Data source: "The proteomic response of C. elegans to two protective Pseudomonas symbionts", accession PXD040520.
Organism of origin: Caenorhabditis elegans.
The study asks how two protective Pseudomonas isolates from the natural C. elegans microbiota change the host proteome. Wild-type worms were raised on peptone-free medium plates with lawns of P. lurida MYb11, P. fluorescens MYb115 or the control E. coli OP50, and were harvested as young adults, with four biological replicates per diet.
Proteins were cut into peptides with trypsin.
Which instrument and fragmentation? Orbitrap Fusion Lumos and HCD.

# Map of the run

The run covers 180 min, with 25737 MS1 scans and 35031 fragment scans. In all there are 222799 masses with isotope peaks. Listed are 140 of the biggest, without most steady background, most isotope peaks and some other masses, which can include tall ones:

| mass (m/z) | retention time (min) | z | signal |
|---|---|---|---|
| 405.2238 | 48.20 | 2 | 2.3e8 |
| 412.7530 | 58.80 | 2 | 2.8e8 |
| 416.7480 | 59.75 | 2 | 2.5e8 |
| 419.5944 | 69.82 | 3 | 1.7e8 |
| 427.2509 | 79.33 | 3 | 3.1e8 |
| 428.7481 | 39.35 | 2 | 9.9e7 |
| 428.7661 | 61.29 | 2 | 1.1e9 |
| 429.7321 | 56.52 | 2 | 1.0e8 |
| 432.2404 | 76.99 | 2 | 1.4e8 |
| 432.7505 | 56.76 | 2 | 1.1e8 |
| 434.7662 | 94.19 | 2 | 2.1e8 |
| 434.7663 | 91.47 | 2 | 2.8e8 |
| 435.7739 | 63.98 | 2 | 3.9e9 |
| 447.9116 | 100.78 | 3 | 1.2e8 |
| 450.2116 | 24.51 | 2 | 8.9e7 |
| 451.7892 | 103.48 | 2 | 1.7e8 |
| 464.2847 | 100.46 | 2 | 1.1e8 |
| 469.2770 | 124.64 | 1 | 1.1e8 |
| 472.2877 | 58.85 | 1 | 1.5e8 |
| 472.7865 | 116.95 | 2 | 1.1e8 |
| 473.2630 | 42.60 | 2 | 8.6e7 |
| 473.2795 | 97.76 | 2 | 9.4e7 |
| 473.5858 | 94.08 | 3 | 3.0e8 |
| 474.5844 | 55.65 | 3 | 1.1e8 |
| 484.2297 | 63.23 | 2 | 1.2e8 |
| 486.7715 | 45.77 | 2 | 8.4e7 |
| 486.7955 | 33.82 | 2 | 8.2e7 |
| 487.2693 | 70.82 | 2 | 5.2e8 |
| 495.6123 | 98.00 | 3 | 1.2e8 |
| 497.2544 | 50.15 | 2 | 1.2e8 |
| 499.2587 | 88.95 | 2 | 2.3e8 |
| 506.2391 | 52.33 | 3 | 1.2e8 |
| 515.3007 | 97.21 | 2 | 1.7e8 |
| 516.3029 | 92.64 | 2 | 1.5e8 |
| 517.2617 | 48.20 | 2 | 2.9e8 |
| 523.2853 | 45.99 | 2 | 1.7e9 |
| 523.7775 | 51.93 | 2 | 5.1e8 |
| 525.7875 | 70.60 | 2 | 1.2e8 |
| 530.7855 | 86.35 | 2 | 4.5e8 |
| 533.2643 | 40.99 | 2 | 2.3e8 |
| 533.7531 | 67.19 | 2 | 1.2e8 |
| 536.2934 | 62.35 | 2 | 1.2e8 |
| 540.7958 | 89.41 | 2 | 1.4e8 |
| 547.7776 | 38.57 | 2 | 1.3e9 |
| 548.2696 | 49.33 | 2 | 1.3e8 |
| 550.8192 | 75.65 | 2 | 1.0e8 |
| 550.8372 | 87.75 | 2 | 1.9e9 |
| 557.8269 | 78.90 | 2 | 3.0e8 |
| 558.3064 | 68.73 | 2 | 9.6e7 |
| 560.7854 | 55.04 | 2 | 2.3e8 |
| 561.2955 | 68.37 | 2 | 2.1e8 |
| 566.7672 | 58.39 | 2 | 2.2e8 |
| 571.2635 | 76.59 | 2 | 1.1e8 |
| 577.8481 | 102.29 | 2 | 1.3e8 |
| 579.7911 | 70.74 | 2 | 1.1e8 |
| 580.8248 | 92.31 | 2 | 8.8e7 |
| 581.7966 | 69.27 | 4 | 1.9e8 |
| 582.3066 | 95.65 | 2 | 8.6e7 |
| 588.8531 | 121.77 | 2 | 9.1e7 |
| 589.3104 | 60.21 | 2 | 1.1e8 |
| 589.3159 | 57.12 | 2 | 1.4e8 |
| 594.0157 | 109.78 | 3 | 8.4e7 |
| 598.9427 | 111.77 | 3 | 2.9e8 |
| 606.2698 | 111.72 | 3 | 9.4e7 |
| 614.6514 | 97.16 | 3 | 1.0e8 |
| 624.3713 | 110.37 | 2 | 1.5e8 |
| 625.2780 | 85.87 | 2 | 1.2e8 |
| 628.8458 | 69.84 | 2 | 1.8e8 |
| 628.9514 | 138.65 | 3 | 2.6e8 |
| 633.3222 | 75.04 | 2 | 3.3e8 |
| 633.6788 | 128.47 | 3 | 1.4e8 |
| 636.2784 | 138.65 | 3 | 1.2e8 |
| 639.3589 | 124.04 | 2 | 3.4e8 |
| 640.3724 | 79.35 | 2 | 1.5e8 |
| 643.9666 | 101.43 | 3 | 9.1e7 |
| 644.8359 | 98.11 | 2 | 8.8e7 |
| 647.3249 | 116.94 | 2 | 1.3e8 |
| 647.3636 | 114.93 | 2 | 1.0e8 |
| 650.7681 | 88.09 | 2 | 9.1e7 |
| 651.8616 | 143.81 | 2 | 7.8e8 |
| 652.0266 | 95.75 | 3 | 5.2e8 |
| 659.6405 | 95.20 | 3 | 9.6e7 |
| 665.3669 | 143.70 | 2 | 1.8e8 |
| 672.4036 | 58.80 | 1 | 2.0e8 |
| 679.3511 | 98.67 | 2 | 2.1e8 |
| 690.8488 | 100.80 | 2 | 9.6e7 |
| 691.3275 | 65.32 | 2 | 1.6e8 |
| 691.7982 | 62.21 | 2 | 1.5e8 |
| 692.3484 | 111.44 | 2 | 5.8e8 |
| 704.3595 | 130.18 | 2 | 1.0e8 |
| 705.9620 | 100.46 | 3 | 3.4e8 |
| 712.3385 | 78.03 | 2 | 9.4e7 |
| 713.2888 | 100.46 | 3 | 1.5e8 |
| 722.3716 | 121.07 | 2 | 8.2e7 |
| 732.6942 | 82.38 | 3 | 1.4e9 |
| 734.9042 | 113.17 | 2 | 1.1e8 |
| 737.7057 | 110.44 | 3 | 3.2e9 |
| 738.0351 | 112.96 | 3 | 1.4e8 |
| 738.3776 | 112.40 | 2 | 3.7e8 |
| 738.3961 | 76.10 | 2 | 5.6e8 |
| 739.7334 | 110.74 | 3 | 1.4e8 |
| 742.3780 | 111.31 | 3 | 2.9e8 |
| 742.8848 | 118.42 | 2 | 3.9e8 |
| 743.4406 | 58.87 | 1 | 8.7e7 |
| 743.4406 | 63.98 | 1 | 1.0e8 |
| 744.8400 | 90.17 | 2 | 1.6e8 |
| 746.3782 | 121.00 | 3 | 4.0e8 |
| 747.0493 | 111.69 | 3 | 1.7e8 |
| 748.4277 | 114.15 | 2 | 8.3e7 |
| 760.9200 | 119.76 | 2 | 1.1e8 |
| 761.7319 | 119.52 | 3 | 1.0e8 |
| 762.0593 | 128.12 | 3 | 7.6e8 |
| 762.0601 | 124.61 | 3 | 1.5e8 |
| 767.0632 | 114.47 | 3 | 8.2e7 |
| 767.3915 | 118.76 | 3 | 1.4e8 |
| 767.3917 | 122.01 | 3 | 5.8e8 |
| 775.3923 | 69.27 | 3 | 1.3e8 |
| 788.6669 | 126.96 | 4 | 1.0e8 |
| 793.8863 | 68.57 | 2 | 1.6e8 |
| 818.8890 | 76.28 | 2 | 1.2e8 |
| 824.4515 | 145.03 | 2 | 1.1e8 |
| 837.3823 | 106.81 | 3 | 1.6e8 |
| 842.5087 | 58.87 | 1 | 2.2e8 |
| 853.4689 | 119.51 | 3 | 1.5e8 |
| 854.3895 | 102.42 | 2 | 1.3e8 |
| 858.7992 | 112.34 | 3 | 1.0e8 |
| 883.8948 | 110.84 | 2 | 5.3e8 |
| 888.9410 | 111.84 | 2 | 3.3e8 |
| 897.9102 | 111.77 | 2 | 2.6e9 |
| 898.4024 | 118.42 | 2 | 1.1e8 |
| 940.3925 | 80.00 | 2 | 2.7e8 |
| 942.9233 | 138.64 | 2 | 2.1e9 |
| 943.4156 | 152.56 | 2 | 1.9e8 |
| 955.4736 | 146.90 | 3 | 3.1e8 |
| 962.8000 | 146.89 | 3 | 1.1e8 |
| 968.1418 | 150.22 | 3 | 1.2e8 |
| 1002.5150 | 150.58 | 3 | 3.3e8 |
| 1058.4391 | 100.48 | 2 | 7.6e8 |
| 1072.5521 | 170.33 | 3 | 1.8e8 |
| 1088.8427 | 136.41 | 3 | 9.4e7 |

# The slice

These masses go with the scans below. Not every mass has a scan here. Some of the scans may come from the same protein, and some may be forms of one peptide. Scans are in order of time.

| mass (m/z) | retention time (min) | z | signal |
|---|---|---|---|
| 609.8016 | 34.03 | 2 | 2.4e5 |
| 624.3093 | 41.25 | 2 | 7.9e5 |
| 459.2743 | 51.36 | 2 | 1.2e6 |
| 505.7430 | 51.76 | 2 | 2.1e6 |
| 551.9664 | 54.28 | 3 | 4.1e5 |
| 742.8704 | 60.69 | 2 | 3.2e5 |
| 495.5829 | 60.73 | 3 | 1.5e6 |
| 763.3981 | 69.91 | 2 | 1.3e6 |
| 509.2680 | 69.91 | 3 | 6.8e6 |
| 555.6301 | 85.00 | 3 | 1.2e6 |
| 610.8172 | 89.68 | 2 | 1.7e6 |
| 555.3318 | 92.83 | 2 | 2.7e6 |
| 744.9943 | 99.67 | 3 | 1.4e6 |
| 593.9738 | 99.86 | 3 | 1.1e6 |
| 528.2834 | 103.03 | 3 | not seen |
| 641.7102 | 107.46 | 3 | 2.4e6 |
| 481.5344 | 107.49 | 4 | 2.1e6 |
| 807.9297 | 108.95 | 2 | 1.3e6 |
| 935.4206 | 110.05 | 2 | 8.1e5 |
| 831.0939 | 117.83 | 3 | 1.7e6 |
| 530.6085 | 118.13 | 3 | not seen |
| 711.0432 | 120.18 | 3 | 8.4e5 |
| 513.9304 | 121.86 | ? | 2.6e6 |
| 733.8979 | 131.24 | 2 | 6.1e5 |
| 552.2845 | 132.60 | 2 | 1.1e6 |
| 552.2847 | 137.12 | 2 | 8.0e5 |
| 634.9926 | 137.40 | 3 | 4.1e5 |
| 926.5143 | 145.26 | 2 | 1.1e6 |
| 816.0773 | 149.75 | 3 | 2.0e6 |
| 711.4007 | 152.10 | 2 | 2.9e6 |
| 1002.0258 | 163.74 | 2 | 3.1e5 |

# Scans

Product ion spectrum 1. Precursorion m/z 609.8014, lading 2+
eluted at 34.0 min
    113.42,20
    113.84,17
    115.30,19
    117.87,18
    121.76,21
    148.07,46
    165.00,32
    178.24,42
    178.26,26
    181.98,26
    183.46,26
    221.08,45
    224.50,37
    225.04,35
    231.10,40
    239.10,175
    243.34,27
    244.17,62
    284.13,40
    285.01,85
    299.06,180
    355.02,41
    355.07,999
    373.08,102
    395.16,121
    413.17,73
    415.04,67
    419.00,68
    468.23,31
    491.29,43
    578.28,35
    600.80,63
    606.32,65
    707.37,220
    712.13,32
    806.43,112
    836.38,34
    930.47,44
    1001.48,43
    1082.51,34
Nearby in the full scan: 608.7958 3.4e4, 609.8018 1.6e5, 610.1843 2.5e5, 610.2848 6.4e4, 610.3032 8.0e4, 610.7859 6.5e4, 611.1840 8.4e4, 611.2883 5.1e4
Ion assignments:
- y4, 491.29
- y5 +D, 606.32
- y6 +T, 707.37
- y7 +V, 806.43
- b3 +(pyro)-QAT, 284.13
- b4 +E, 413.17
- b4-H2O, 395.16
- p-H2O++, 600.80
Ranking:
1) (pyro)-QATEVTDSTRK: secure, 99%

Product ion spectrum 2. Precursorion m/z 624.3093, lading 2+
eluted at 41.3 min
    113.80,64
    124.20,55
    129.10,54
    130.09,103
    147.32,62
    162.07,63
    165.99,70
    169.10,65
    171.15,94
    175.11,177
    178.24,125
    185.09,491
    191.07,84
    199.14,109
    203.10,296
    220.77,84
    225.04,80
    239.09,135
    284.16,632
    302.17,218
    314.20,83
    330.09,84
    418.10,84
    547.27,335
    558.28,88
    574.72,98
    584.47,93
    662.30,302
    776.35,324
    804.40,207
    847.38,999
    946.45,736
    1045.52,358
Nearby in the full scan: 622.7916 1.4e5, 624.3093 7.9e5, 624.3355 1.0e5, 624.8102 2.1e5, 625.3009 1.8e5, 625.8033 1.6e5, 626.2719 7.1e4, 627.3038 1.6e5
Ion assignments:
- y5, 547.27
- y6 +N(deam), 662.30
- y7 +N, 776.35
- y8 +A, 847.38
- y9 +V, 946.45
- y10 +V, 1045.52
- b2 +TT, 203.10
- b3 +V, 302.17
- y1-H2O, 129.10
- y1-NH3, 130.09
- b2-H2O, 185.09
- b3-H2O, 284.16
- a2, 175.11
- int. VV-CO, 171.15
- int. VV, 199.14
Ranking:
1) TTVVANN(deam)GDEVK: secure, 98%

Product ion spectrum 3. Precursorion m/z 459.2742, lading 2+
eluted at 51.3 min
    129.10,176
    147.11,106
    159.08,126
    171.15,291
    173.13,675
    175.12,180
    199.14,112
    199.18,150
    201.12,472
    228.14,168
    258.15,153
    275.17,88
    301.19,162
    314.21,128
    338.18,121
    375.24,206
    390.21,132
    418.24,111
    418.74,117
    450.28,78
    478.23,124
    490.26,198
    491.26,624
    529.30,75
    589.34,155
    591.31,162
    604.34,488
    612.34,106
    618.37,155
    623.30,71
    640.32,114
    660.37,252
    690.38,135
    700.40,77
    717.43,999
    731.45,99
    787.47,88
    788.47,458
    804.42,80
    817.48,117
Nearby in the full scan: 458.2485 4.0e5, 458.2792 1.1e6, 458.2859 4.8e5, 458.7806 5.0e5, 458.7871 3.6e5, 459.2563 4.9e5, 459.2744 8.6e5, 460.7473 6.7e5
Ion assignments:
- y1 +R, 175.12
- y4 +GAS, 390.21
- y5 +T, 491.26
- y6 +I, 604.34
- y7 +L, 717.43
- b2 +TV, 201.12
- b3 +L, 314.21
- y7-NH3, 700.40
- a2, 173.13
- int. TG, 159.08
Ranking:
1) TVLITGASR: secure, 99%

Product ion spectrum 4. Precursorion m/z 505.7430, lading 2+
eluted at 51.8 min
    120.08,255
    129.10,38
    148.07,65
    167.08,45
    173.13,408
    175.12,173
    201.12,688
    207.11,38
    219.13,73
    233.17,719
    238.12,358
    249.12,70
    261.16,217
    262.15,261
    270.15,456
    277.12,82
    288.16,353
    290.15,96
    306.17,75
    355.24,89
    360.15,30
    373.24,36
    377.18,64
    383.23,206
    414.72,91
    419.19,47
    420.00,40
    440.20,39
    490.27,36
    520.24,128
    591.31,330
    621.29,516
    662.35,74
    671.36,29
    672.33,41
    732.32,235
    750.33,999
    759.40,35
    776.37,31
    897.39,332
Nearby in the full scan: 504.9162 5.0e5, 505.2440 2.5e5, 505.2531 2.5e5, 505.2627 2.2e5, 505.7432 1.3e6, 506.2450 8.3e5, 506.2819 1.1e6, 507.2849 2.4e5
Ion assignments:
- y1 +R, 175.12
- y2 +D, 290.15
- y3 +E, 419.19
- y4 +T, 520.24
- y5 +T, 621.29
- y6 +E, 750.33
- y7 +F, 897.39
- b2 +LF, 261.16
- y6-H2O, 732.32
- y7-H2O++, 440.20
- a2, 233.17
- int. FE-CO, 249.12
- int. FE, 277.12
- imm F, 120.08
Ranking:
1) LFETTEDR: secure, 99%

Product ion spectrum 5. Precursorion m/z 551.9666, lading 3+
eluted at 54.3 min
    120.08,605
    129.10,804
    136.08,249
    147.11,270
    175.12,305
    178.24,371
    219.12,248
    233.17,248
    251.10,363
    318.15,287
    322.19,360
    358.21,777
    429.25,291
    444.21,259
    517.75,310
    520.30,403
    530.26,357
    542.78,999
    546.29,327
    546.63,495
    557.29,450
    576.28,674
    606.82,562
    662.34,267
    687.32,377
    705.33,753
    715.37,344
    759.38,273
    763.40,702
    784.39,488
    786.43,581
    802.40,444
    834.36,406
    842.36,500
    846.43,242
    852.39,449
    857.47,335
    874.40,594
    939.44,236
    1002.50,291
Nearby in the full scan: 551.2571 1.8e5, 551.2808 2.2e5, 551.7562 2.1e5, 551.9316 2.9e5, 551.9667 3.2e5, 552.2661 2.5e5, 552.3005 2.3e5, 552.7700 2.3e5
Ion assignments:
- y1 +K, 147.11
- y6, 759.38
- y7 +D, 874.40
- y8 +K, 1002.50
- y10++ +PL, 606.82
- y13++ +ALE, 763.40
- y1-H2O, 129.10
- y11-H2O++, 662.34
- p-NH3+++, 546.29
- imm Y, 136.08
- p-NH3+++ isotope, 546.63
Ranking:
1) KALEPLKDTQYGYK: secure, 99%
Further peaks fit a co-eluting peptide: KGEEITGSFEM(ox)APNK [z=3] - y3 358.21, y4 429.25, b4 444.21, b5 557.29, y5 576.28, y6 705.33, b7 715.37, b8 802.40, y7 852.39

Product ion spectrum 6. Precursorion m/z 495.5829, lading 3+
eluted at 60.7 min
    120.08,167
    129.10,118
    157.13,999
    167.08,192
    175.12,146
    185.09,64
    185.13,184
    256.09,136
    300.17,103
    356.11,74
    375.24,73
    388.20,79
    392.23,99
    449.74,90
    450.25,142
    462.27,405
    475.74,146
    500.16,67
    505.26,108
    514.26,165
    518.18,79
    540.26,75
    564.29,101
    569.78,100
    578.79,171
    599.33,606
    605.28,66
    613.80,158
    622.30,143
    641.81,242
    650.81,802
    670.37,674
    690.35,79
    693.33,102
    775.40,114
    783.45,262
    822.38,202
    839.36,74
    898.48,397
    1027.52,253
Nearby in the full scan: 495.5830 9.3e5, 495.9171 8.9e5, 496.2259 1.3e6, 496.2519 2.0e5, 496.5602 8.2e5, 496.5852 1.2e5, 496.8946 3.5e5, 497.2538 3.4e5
Ion assignments:
- y1 +R, 175.12
- y3 +SI, 375.24
- y4 +S, 462.27
- y5 +H, 599.33
- y5++, 300.17
- y6 +A, 670.37
- y7 +L, 783.45
- y7++, 392.23
- y8 +D, 898.48
- y8++, 449.74
- y9 +E, 1027.52
- y9++, 514.26
- y10++ +E, 578.79
- y11++ +S, 622.30
- y12++ +G, 650.81
- b2 +AI, 185.13
- y9-H2O++, 505.26
- y10-H2O++, 569.78
- y12-H2O++, 641.81
- a2, 157.13
Ranking:
1) AIGSEEDLAHSSIR: secure, 99%
Further peaks fit a co-eluting peptide: EMFEKEENFQR [z=3] - y3 450.25, y4 564.29, y5 693.33, y6 822.38

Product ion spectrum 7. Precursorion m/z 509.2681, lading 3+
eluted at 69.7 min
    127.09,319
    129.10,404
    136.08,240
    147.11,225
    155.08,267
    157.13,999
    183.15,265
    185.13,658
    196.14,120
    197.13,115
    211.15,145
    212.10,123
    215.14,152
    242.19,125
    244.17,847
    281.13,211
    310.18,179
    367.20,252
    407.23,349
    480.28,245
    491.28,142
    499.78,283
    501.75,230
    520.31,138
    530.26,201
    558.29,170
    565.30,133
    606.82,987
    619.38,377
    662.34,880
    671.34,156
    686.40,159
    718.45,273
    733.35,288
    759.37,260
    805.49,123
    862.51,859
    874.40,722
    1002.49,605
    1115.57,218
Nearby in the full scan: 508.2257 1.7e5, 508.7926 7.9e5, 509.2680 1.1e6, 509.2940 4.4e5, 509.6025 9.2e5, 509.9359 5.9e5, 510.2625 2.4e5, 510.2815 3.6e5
Compared with scan 5, the neutral mass is about 128.10 Da lighter. Recurring here: scan 5's y1, y6, y7, y8 and y10++.
Ion assignments:
- y1 +K, 147.11
- y2 +Y, 310.18
- y3 +G, 367.20
- y4 +Y, 530.26
- y6 +TQ, 759.37
- y7 +D, 874.40
- y8 +K, 1002.49
- y8++, 501.75
- y9 +L, 1115.57
- y9++, 558.29
- y10++ +P, 606.82
- y11++ +E, 671.34
- b2 +AL, 185.13
- y1-H2O, 129.10
- y11-H2O++, 662.34
- a2, 157.13
- int. PL-CO, 183.15
- int. PL, 211.15
- int. LK, 242.19
- imm Y, 136.08
Ranking:
1) ALEPLKDTQYGYK: secure, 99%
Further peaks fit a co-eluting peptide: GPGSVVLYPK [z=2] - b2 155.08, b3 212.10, y2 244.17, y3 407.23, y4 520.31, y5 619.38, y6 718.45, y7 805.49, y8 862.51

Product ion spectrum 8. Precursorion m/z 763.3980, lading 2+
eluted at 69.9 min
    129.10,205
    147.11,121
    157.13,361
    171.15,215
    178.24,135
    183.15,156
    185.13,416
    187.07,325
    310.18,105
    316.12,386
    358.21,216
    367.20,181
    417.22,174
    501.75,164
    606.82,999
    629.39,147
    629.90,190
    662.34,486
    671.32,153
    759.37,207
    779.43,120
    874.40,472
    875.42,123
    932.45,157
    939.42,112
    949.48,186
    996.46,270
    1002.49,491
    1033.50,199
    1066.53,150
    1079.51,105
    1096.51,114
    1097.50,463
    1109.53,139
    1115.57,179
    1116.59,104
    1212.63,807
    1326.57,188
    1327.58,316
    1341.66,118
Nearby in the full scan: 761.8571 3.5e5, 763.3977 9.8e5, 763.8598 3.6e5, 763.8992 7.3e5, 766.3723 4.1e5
Same neutral mass as scan 7, at another charge and at about the same time. The peaks in common include that scan's y2, y3, y6, y7, y8, y8++, y9 and y10++.
Ion assignments:
- y1 +K, 147.11
- y2 +Y, 310.18
- y3 +G, 367.20
- y6 +TQY, 759.37
- y7 +D, 874.40
- y8 +K, 1002.49
- y8++, 501.75
- y9 +L, 1115.57
- y10 +P, 1212.63
- y10++, 606.82
- y11 +E, 1341.66
- b2 +AL, 185.13
- y1-H2O, 129.10
- y11-H2O++, 662.34
- a2, 157.13
Ranking:
1) ALEPLKDTQYGYK: secure, 99%
Further peaks fit a co-eluting peptide: GEEITGSFEM(ox)APNK [z=2] - b2 187.07, b3 316.12, y3 358.21, y8 939.42, y10 1097.50

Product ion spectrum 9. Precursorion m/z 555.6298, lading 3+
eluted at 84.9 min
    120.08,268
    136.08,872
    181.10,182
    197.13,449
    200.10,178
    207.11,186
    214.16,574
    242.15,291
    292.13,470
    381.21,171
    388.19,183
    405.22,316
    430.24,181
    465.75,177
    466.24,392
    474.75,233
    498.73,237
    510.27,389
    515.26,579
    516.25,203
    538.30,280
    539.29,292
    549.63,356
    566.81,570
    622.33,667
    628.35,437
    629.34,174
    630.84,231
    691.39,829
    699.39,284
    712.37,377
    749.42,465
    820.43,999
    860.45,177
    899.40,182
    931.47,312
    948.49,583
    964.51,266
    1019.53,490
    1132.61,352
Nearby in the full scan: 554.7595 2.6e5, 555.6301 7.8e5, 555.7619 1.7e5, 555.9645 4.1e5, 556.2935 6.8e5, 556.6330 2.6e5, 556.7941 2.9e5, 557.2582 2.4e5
Ion assignments:
- y6, 691.39
- y7 +E, 820.43
- y8 +Q, 948.49
- y8++, 474.75
- y9 +A, 1019.53
- y9++, 510.27
- y10 +L, 1132.61
- y10++, 566.81
- y11++ +Q, 630.84
- y12++ +Y, 712.37
- b2 +QL, 242.15
- b3 +Y, 405.22
- y8-NH3, 931.47
- y8-H2O++, 465.75
- y8-NH3++, 466.24
- y11-NH3++, 622.33
- b3-NH3, 388.19
- b4-H2O, 515.26
- b5-H2O, 628.35
- b6-H2O, 699.39
- a2, 214.16
- p-H2O+++, 549.63
- int. AQ, 200.10
- int. YQ, 292.13
- imm F, 120.08
- imm Y, 136.08
Ranking:
1) QLYQLAQEGFRPSK: secure, 99%

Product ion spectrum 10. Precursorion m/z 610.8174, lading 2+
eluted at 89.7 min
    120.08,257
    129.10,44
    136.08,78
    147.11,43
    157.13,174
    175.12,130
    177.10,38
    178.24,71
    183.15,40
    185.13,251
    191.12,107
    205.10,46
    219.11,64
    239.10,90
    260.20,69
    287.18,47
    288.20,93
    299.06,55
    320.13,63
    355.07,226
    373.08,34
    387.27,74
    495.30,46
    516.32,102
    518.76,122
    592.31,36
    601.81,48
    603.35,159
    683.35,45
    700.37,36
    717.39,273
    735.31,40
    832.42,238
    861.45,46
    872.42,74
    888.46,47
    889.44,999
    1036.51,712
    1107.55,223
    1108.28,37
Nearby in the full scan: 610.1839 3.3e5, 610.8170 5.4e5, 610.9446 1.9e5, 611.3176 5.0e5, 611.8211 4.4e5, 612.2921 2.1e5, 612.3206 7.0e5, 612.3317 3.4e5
Ion assignments:
- y1 +R, 175.12
- y2 +I, 288.20
- y3 +V, 387.27
- y4 +E, 516.32
- y5 +S, 603.35
- y6 +N, 717.39
- y7 +D, 832.42
- y8 +G, 889.44
- y9 +F, 1036.51
- y9++, 518.76
- y10 +A, 1107.55
- b2 +LA, 185.13
- y6-NH3, 700.37
- y8-NH3, 872.42
- a2, 157.13
- p-H2O++, 601.81
- int. FG-CO, 177.10
- int. AF-CO, 191.12
- int. FG, 205.10
- int. AF, 219.11
- int. FGD, 320.13
- imm F, 120.08
Ranking:
1) LAFGDNSEVIR: secure, 99%

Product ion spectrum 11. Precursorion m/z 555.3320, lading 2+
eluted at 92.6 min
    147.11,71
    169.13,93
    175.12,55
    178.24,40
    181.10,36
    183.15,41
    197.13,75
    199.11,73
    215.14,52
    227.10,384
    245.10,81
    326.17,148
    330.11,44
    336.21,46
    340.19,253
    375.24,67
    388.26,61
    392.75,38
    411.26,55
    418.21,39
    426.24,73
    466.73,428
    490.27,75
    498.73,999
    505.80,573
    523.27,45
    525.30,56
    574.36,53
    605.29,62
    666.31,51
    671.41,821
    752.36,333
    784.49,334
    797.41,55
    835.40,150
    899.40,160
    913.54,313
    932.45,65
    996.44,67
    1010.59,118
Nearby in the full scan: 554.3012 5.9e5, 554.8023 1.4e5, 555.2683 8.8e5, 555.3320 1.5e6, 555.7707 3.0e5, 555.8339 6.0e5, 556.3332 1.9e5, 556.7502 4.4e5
Ion assignments:
- y1 +K, 147.11
- y4 +AAV, 388.26
- y6 +SV, 574.36
- y7 +P, 671.41
- y7++, 336.21
- y8 +L, 784.49
- y8++, 392.75
- y9 +E, 913.54
- y10 +P, 1010.59
- y10++, 505.80
- b2 +VP, 197.13
- b3 +E, 326.17
- a2, 169.13
- int. PE-CO, 199.11
- int. PE, 227.10
- int. PEL, 340.19
- int. PSVAA, 426.24
- int. PSVAAV, 525.30
Ranking:
1) VPELPSVAAVK: secure, 99%
Further peaks fit a co-eluting peptide: IPM(ox)FDDSLR [z=2] - y1 175.12, y3 375.24, y5 605.29, y6 752.36, y7 899.40

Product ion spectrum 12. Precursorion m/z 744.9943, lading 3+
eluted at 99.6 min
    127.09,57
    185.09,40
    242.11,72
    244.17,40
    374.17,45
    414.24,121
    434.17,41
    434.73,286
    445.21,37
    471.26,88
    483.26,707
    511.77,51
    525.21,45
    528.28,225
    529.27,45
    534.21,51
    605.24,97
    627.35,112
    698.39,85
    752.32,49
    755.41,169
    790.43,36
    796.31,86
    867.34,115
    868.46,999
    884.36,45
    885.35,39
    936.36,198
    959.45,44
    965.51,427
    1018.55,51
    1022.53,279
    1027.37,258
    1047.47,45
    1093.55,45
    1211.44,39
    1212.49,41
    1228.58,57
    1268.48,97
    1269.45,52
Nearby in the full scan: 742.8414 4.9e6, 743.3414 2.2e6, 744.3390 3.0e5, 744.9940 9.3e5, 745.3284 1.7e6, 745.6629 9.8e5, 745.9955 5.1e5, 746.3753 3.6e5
Ion assignments:
- y2 +PK, 244.17
- y4 +P(ox)G, 414.24
- y5 +G, 471.26
- y6 +G, 528.28
- y7 +V, 627.35
- y8 +A, 698.39
- y9 +G, 755.41
- y10 +P(ox), 868.46
- y10++, 434.73
- y11 +P, 965.51
- y11++, 483.26
- y12 +G, 1022.53
- y12++, 511.77
- b4, 445.21
- b5 +C(cam), 605.24
- b6 +F, 752.32
- b7 +D, 867.34
- b8 +C(cam), 1027.37
- b11 +P(ox)AG, 1268.48
- int. P(ox)A, 185.09
- int. P(ox)AG, 242.11
- int. PEF, 374.17
- int. PEFC(cam), 534.21
- int. PEFC(cam)FD, 796.31
Ranking:
1) APEFC(cam)FDC(cam)P(ox)AGPP(ox)GAVGGP(ox)GPK: favoured, 75%

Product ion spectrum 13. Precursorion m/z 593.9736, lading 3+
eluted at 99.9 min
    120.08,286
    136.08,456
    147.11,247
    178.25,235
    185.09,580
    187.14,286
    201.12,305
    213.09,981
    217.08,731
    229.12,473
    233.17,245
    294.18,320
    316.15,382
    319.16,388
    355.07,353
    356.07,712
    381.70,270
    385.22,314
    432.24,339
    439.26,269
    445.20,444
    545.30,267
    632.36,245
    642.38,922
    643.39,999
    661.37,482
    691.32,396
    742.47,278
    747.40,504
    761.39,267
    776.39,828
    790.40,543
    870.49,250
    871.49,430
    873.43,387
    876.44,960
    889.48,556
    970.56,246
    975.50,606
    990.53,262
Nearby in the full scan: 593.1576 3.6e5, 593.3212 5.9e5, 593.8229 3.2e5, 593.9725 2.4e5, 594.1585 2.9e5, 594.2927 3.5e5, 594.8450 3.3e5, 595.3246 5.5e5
Ion assignments:
- y1 +K, 147.11
- y3 +TH, 385.22
- y5 +YL, 661.37
- y6 +D, 776.39
- y7 +L, 889.48
- y8 +T, 990.53
- y9++ +V, 545.30
- b5, 691.32
- b6 +V, 790.40
- b7-H2O, 873.43
- imm Y, 136.08
Ranking:
1) YLHYNVTLDYLTHK: secure, 99%

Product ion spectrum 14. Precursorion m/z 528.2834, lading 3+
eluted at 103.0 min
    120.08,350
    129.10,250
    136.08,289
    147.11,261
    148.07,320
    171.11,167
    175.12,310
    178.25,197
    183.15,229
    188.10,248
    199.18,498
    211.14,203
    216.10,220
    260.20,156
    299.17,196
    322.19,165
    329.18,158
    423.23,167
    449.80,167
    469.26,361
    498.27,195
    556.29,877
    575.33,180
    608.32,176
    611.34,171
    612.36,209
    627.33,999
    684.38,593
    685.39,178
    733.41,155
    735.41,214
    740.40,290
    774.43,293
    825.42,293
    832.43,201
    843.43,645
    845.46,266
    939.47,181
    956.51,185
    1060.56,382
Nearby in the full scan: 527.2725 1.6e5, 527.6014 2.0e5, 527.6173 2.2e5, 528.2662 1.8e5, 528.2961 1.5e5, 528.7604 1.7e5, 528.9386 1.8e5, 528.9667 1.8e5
Ion assignments:
- y1 +R, 175.12
- y2 +F, 322.19
- y3 +F, 469.26
- y4 +S, 556.29
- y5 +A, 627.33
- y12++, 684.38
- b2 +NT, 216.10
- b3 +I, 329.18
- b8, 843.43
- b9 +L, 956.51
- b8-H2O, 825.42
- a2, 188.10
- imm F, 120.08
Ranking:
1) NTIRPSSSLASFFR: secure, 99%

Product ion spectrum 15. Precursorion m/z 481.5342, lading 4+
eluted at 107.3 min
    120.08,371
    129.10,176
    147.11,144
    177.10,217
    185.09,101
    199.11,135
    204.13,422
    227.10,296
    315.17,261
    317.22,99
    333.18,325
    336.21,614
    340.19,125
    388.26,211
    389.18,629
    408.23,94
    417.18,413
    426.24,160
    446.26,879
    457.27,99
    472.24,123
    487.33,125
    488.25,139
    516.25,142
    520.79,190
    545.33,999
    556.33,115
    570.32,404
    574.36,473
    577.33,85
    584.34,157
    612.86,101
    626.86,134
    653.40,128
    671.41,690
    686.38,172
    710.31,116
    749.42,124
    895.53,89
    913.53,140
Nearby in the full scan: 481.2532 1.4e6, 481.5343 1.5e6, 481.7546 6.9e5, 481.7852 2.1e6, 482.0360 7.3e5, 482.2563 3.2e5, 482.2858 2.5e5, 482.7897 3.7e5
Relative to scan 11, the neutral mass is about 813.46 Da heavier. Recurring here: that scan's y1, y4, y6, y7 and y7++.
Ion assignments:
- y1 +K, 147.11
- y3 +AV, 317.22
- y4 +A, 388.26
- y5 +V, 487.33
- y6 +S, 574.36
- y7 +P, 671.41
- y7++, 336.21
- b4, 472.24
- b6 +TI, 686.38
- b8 +KV, 913.53
- b8++, 457.27
- b10++ +PE, 570.32
- b11++ +L, 626.86
- y1-H2O, 129.10
- y7-H2O, 653.40
- b2-NH3, 227.10
- b3-NH3, 340.19
- b8-H2O, 895.53
- int. PSVAA, 426.24
Ranking:
1) KDLDTIKVPELPSVAAVK: secure, 99%

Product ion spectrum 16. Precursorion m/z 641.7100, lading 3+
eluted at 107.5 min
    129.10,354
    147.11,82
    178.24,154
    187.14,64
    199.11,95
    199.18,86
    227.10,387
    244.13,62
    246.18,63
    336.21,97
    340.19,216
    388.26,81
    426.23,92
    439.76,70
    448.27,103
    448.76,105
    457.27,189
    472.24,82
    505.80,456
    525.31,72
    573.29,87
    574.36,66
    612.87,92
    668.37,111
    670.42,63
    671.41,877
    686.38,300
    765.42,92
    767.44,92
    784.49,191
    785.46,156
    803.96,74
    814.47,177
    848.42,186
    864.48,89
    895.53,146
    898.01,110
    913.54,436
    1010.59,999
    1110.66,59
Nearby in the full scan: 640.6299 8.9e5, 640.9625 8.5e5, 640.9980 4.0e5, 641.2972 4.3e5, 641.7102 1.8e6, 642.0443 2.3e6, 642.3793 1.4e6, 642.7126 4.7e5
Same neutral mass as scan 15, in a different charge state and at about the same time. The peaks in common include that scan's b6, b8, b8++, y1, y4, y6, y7 and y7++.
Ion assignments:
- y1 +K, 147.11
- y2 +V, 246.18
- y4 +AA, 388.26
- y6 +SV, 574.36
- y7 +P, 671.41
- y7++, 336.21
- y8 +L, 784.49
- y17++, 898.01
- b2 +KD, 244.13
- b4 +LD, 472.24
- b5 +T, 573.29
- b6 +I, 686.38
- b7 +K, 814.47
- b8 +V, 913.54
- b8++, 457.27
- b9 +P, 1010.59
- b9++, 505.80
- b15++, 803.96
- y1-H2O, 129.10
- b2-NH3, 227.10
- b3-NH3, 340.19
- b6-H2O, 668.37
- b8-H2O, 895.53
- b8-H2O++, 448.27
- b8-NH3++, 448.76
- int. PSVAA, 426.23
Ranking:
1) KDLDTIKVPELPSVAAVK: secure, 99%

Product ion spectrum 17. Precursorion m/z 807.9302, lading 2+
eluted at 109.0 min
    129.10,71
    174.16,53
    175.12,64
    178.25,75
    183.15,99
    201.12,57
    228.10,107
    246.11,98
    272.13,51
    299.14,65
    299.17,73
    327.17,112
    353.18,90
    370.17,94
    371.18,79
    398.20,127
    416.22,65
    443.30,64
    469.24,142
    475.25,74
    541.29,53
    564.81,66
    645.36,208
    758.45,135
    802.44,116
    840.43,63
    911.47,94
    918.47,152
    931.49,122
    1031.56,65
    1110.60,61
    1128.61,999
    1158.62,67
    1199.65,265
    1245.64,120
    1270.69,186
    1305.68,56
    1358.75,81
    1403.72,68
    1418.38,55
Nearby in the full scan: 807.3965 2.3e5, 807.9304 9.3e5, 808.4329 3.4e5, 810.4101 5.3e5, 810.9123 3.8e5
Ion assignments:
- y5, 475.25
- y7 +GL, 645.36
- y8 +I, 758.45
- y9 +C(cam), 918.47
- y10 +L, 1031.56
- y11 +P, 1128.61
- y11++, 564.81
- y12 +A, 1199.65
- y13 +A, 1270.69
- b3 +SGT, 246.11
- b5 +VA, 416.22
- y1-H2O, 129.10
- y2-NH3, 201.12
- y11-H2O, 1110.60
- b3-H2O, 228.10
- b4-H2O, 327.17
- b5-H2O, 398.20
- b6-H2O, 469.24
- int. EAA, 272.13
- int. PLC(cam)IG, 541.29
Ranking:
1) SGTVAAPLC(cam)IGLGEAAK: secure, 99%

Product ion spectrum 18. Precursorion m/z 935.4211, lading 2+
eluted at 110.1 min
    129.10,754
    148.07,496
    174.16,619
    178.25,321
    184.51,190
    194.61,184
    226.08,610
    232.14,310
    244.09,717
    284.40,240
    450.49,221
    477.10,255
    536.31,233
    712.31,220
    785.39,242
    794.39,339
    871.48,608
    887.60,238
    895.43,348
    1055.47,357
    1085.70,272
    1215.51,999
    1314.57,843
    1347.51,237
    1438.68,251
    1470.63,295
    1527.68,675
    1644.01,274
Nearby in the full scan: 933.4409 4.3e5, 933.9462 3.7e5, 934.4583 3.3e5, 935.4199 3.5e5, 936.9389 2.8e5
Ion assignments:
- y4, 536.31
- y6 +EE, 794.39
- y7 +T, 895.43
- y8 +C(cam), 1055.47
- y9 +C(cam), 1215.51
- y10 +V, 1314.57
- y13 +GGV, 1527.68
- b2 +EN, 244.09
- y1-H2O, 129.10
- b2-H2O, 226.08
Ranking:
1) ENVGGVVC(cam)C(cam)TEEFELK: secure, 99%

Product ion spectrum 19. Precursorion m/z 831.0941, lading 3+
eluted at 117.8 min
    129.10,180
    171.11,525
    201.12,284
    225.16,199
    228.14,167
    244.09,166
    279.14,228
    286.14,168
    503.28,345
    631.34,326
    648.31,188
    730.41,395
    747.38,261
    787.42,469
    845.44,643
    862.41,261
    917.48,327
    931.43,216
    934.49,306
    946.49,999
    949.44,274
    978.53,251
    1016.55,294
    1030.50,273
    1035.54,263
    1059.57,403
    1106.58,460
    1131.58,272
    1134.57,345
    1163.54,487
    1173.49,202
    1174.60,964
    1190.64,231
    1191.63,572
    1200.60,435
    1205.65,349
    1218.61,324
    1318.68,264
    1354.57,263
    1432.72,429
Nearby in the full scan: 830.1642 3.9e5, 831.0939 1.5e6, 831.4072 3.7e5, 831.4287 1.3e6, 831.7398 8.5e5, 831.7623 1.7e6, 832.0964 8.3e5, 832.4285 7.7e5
Ion assignments:
- y4, 503.28
- y5 +Q, 631.34
- y6 +V, 730.41
- y7 +D, 845.44
- y8 +T, 946.49
- y9 +L, 1059.57
- y10 +D, 1174.60
- b2 +VA, 171.11
- b9, 917.48
- b10 +V, 1016.55
- b11 +D, 1131.58
- b12 +S, 1218.61
- b14 +VD, 1432.72
- y1-H2O, 129.10
- b12-H2O, 1200.60
- int. VQ, 228.14
- int. PNHGLE, 648.31
Ranking:
1) VAVPNHGLEVDSVDLTDVQNLEK: secure, 99%

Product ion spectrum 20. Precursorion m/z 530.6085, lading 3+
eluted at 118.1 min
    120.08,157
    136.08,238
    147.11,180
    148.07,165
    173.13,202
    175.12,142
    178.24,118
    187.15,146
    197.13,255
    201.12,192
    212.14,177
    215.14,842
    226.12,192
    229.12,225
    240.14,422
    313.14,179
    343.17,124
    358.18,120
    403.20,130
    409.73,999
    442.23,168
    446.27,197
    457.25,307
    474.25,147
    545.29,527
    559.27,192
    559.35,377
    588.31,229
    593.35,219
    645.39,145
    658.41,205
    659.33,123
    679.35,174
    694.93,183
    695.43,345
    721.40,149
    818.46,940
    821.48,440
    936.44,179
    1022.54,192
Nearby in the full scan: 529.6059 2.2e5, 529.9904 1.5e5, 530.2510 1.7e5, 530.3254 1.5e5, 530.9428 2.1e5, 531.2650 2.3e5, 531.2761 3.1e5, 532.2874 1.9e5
Ion assignments:
- y1 +R, 175.12
- y4 +PIC(cam), 545.29
- y5 +N, 659.33
- y7 +YN, 936.44
- b2 +ID, 229.12
- a2, 201.12
- imm Y, 136.08
Ranking:
1) IDLNVVYNNPIC(cam)R: probable, 90%

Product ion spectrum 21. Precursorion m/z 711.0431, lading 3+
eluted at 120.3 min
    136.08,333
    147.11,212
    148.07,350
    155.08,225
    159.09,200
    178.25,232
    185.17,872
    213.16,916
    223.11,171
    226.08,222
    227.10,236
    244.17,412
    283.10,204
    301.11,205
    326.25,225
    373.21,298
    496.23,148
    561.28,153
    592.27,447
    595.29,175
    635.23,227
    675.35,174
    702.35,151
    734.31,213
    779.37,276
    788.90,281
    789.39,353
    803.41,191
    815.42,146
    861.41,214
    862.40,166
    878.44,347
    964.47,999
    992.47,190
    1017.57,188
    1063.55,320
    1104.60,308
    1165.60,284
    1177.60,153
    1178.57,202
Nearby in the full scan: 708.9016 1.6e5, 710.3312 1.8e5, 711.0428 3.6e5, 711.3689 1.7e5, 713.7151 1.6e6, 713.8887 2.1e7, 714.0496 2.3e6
Ion assignments:
- y1 +K, 147.11
- y3 +PE, 373.21
- y8, 964.47
- y9 +V, 1063.55
- y13++, 788.90
- b2 +VI, 213.16
- b3 +L, 326.25
- a2, 185.17
- int. PDEHL, 592.27
- imm W, 159.09
- y13++ isotope, 789.39
Ranking:
1) VILVEPEWTVPDEHLPEK with an M+1 precursor: probable, 90%

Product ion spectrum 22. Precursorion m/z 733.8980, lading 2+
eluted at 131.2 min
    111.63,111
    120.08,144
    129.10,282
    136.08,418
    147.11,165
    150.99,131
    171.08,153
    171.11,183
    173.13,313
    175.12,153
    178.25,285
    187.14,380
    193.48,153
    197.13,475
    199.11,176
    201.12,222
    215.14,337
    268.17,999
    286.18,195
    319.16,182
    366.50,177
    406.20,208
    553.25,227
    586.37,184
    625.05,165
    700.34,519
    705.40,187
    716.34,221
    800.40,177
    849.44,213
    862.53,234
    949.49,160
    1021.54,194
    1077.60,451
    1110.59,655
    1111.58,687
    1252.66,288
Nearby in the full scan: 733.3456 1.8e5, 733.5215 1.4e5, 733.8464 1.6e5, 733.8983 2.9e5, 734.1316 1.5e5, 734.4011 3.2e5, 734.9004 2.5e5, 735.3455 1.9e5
Ion assignments:
- y1 +K, 147.11
- y3 +N(deam)G, 319.16
- y4 +S, 406.20
- y5 +F, 553.25
- y6 +F, 700.34
- y10, 1110.59
- y12 +AA, 1252.66
- b2 +IT, 215.14
- b3 +A, 286.18
- y1-H2O, 129.10
- b2-H2O, 197.13
- b3-H2O, 268.17
- a2, 187.14
- int. PT-CO, 171.11
- int. PT, 199.11
- int. PTLVFF, 705.40
- imm F, 120.08
Ranking:
1) ITAAPTLVFFSN(deam)GK: probable, 90%

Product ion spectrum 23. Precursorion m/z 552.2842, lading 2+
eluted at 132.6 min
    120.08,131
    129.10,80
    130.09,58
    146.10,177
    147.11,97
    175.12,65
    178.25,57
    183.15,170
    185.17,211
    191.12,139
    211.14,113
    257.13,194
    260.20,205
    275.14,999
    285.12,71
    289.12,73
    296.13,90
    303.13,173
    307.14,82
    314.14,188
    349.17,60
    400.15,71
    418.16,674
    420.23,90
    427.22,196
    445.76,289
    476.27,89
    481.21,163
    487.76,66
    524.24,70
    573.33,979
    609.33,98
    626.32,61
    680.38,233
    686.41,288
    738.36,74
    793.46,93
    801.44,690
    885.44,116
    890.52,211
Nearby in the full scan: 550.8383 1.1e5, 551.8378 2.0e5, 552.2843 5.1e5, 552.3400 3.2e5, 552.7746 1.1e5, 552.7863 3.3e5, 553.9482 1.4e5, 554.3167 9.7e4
Ion assignments:
- y1 +K, 147.11
- y2 +L, 260.20
- y4 +SE, 476.27
- y5 +P, 573.33
- y6 +L, 686.41
- y7 +D, 801.44
- b2 +(+26)-EF, 303.13
- b3 +D, 418.16
- y1-H2O, 129.10
- y1-NH3, 130.09
- b2-H2O, 285.12
- b3-H2O, 400.15
- a2, 275.14
- int. LP-CO, 183.15
- int. LP, 211.14
- int. PSE-H2O, 296.13
- int. PSE, 314.14
- int. LPSE, 427.22
- imm F, 120.08
Ranking:
1) (+26)-EFDLPSELK: favoured, 80%

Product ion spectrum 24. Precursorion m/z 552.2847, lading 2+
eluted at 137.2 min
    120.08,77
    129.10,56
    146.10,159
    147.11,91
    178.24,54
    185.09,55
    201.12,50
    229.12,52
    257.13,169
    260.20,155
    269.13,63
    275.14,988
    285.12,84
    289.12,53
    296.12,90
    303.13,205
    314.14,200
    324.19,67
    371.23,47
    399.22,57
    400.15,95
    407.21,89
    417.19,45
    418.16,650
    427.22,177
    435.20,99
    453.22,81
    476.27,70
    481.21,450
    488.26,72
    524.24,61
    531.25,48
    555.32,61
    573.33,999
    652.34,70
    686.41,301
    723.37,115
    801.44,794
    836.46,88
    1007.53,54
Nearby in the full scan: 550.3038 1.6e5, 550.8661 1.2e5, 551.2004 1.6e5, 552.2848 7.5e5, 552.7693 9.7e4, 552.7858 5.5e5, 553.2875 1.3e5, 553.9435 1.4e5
Ion assignments:
- y1 +K, 147.11
- y2 +L, 260.20
- y4 +SE, 476.27
- y5 +P, 573.33
- y6 +L, 686.41
- y7 +D, 801.44
- b2 +(+26)-EF, 303.13
- b3 +D, 418.16
- b4 +L, 531.25
- y1-H2O, 129.10
- y3-H2O, 371.23
- y5-H2O, 555.32
- b2-H2O, 285.12
- b3-H2O, 400.15
- a2, 275.14
- int. PS, 185.09
- int. DL-CO, 201.12
- int. DL, 229.12
- int. PSE-H2O, 296.12
- int. PSE, 314.14
- int. LPSE, 427.22
- imm F, 120.08
Ranking:
1) (+26)-EFDLPSELK: probable, 85%

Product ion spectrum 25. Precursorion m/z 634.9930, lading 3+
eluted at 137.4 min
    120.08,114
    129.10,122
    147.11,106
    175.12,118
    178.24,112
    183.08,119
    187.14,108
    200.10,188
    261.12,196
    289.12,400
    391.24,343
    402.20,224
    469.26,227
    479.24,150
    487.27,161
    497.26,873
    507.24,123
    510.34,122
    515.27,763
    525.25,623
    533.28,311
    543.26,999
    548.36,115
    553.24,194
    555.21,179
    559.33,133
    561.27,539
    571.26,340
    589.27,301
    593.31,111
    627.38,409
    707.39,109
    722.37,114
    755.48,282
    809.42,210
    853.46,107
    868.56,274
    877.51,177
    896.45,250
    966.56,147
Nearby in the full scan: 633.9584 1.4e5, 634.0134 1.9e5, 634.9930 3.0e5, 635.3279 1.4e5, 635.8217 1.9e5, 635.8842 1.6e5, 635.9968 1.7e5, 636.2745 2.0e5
Ion assignments:
- y1 +K, 147.11
- y3++ +LL, 187.14
- y4 +H, 510.34
- y8, 966.56
- b2 +AQ, 200.10
- y1-H2O, 129.10
- b2-NH3, 183.08
- imm F, 120.08
Ranking:
1) AQFC(cam)TESLEEVVHLLK: probable, 90%

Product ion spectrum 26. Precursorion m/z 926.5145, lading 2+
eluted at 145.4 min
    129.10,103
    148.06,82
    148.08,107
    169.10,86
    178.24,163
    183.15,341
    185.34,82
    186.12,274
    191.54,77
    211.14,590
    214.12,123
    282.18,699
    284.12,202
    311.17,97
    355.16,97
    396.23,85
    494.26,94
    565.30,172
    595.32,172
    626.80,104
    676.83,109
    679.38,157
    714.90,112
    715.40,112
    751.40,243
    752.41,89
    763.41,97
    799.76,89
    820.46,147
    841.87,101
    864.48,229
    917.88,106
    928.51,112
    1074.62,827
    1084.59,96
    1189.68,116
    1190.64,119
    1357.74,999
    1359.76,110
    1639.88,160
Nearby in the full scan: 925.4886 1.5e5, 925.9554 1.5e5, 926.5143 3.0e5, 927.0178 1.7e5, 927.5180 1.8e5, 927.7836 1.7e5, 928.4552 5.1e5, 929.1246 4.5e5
Ion assignments:
- y4, 494.26
- y5 +T, 595.32
- y7 +GV, 751.40
- y8 +L, 864.48
- y10 +PI, 1074.62
- y13 +PAD, 1357.74
- y13++, 679.38
- y14++ +A, 714.90
- b2 +NV, 214.12
- b3 +P, 311.17
- y1-H2O, 129.10
- b11-NH3, 1084.59
- a2, 186.12
- int. AP, 169.10
- int. PL-CO, 183.15
- int. PL, 211.14
- int. PLA, 282.18
- int. PAD, 284.12
- int. APAD, 355.16
- int. PLAPAD, 565.30
- y14++ isotope, 715.40
Ranking:
1) NVPLAPADPILGVTEAFK: secure, 99%

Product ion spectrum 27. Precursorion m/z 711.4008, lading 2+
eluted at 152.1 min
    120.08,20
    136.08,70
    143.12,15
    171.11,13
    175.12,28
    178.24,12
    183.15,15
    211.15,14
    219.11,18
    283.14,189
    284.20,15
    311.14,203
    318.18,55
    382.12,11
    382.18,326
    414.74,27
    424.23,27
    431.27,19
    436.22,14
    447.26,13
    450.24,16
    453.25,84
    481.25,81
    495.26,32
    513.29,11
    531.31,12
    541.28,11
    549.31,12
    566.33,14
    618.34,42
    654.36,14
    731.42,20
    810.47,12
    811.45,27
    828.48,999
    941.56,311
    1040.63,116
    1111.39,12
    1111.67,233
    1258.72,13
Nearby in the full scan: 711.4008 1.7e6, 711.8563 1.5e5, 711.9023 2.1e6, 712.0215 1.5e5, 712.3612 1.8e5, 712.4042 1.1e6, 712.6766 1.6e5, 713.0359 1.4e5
Ion assignments:
- y1 +R, 175.12
- y4 +GWL, 531.31
- y5 +S, 618.34
- y6 +I, 731.42
- y7 +P, 828.48
- y7++, 414.74
- y8 +I, 941.56
- y9 +V, 1040.63
- y10 +A, 1111.67
- y11 +F, 1258.72
- b2 +YF, 311.14
- b3 +A, 382.18
- b4 +V, 481.25
- y7-H2O, 810.47
- y7-NH3, 811.45
- a2, 283.14
- a4, 453.25
- int. AV-CO, 143.12
- int. AV, 171.11
- int. IP-CO, 183.15
- int. IP, 211.15
- int. FA, 219.11
- int. AVI, 284.20
- int. FAV, 318.18
- int. FAVI, 431.27
- int. PISGW, 541.28
- int. PISGWL, 654.36
- imm F, 120.08
- imm Y, 136.08
Ranking:
1) YFAVIPISGWLR: secure, 99%

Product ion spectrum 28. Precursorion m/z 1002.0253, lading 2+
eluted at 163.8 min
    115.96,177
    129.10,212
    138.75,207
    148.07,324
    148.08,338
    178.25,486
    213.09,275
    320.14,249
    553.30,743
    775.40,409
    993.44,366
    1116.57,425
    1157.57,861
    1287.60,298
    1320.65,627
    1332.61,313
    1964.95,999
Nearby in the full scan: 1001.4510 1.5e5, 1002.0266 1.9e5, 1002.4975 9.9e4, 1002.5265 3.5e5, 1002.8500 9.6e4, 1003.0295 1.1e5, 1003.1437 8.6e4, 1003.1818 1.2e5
Ion assignments: none
Ranking: none found

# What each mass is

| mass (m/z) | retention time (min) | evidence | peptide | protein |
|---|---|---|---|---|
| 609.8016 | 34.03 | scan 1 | (pyro)-QATEVTDSTRK | fars-1 |
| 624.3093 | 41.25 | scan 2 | TTVVANN(deam)GDEVK | ule-5 |
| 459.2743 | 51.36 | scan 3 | TVLITGASR | dhs-6 |
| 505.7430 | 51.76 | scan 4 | LFETTEDR | fat-2 |
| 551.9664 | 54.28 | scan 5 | KALEPLKDTQYGYK | fat-2 |
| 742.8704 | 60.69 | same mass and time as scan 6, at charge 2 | AIGSEEDLAHSSIR | nfs-1 |
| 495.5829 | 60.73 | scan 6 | AIGSEEDLAHSSIR | nfs-1 |
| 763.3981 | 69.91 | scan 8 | ALEPLKDTQYGYK | fat-2 |
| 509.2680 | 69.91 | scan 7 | ALEPLKDTQYGYK | fat-2 |
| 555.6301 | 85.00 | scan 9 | QLYQLAQEGFRPSK | fars-1 |
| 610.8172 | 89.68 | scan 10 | LAFGDNSEVIR | got-2.1 |
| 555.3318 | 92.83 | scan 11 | VPELPSVAAVK | fat-2 |
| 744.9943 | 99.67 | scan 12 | APEFC(cam)FDC(cam)P(ox)AGPP(ox)GAVGGP(ox)GPK (uncertain) | col-179, if the peptide is right |
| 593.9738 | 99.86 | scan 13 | YLHYNVTLDYLTHK | fat-2 |
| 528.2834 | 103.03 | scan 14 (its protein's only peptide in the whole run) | NTIRPSSSLASFFR | pitr-1 (rests on one peptide) |
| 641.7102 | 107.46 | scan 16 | KDLDTIKVPELPSVAAVK | fat-2 |
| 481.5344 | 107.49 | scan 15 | KDLDTIKVPELPSVAAVK | fat-2 |
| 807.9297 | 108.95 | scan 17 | SGTVAAPLC(cam)IGLGEAAK | nfs-1 |
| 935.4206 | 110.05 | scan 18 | ENVGGVVC(cam)C(cam)TEEFELK | Phosphatidylglycerophosphatase and protein-tyrosine phosphatase 1 (I2HA91) |
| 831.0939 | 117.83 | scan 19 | VAVPNHGLEVDSVDLTDVQNLEK | cth-2 |
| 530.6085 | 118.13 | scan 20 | IDLNVVYNNPIC(cam)R | fars-1 |
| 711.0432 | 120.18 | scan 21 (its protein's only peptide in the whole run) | VILVEPEWTVPDEHLPEK with an M+1 precursor | CHK kinase-like domain-containing protein (Q9U368) (rests on one peptide) |
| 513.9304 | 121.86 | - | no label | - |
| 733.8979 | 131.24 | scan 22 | ITAAPTLVFFSN(deam)GK | glrx-3 |
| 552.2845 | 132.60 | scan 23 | (+26)-EFDLPSELK (uncertain) | ule-5, if the peptide is right |
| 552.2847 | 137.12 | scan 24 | (+26)-EFDLPSELK | ule-5 |
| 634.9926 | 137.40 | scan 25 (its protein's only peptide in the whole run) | AQFC(cam)TESLEEVVHLLK | Carbohydrate kinase PfkB domain-containing protein (Q22721) (rests on one peptide) |
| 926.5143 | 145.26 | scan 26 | NVPLAPADPILGVTEAFK | got-2.1 |
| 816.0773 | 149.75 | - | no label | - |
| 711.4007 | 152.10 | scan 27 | YFAVIPISGWLR | fat-2 |
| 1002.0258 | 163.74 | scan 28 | no label | - |

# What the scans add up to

- Scans 1, 9 and 20: 3 peptides of phenylalanine--tRNA ligase (fars-1, Q9GYS8). These scans cover residues 185-195, 391-404 and 537-549 of its 552 residues.
- Scans 2 and 24: 2 peptides of Uterine Lumin Expressed/locailized (ule-5, Q9XWT3). These scans cover residues 75-83 and 154-165 of its 181 residues. Scan 23 may belong here too.
- Scans 4, 5, 7, 8, 11, 13, 15, 16 and 27: 7 peptides of Delta(12) fatty acid desaturase fat-2 (fat-2, G5EGA5). These scans cover residues 12-29, 162-173, 195-202, 319-332 and 343-356 of its 376 residues.
- Scans 6 and 17: 2 peptides of cysteine desulfurase (nfs-1, O61741). These scans cover residues 248-264 and 349-362 of its 412 residues.
- Scans 10 and 26: 2 peptides of Aspartate aminotransferase (got-2.1, O01804). These scans cover residues 25-42 and 102-112 of its 419 residues.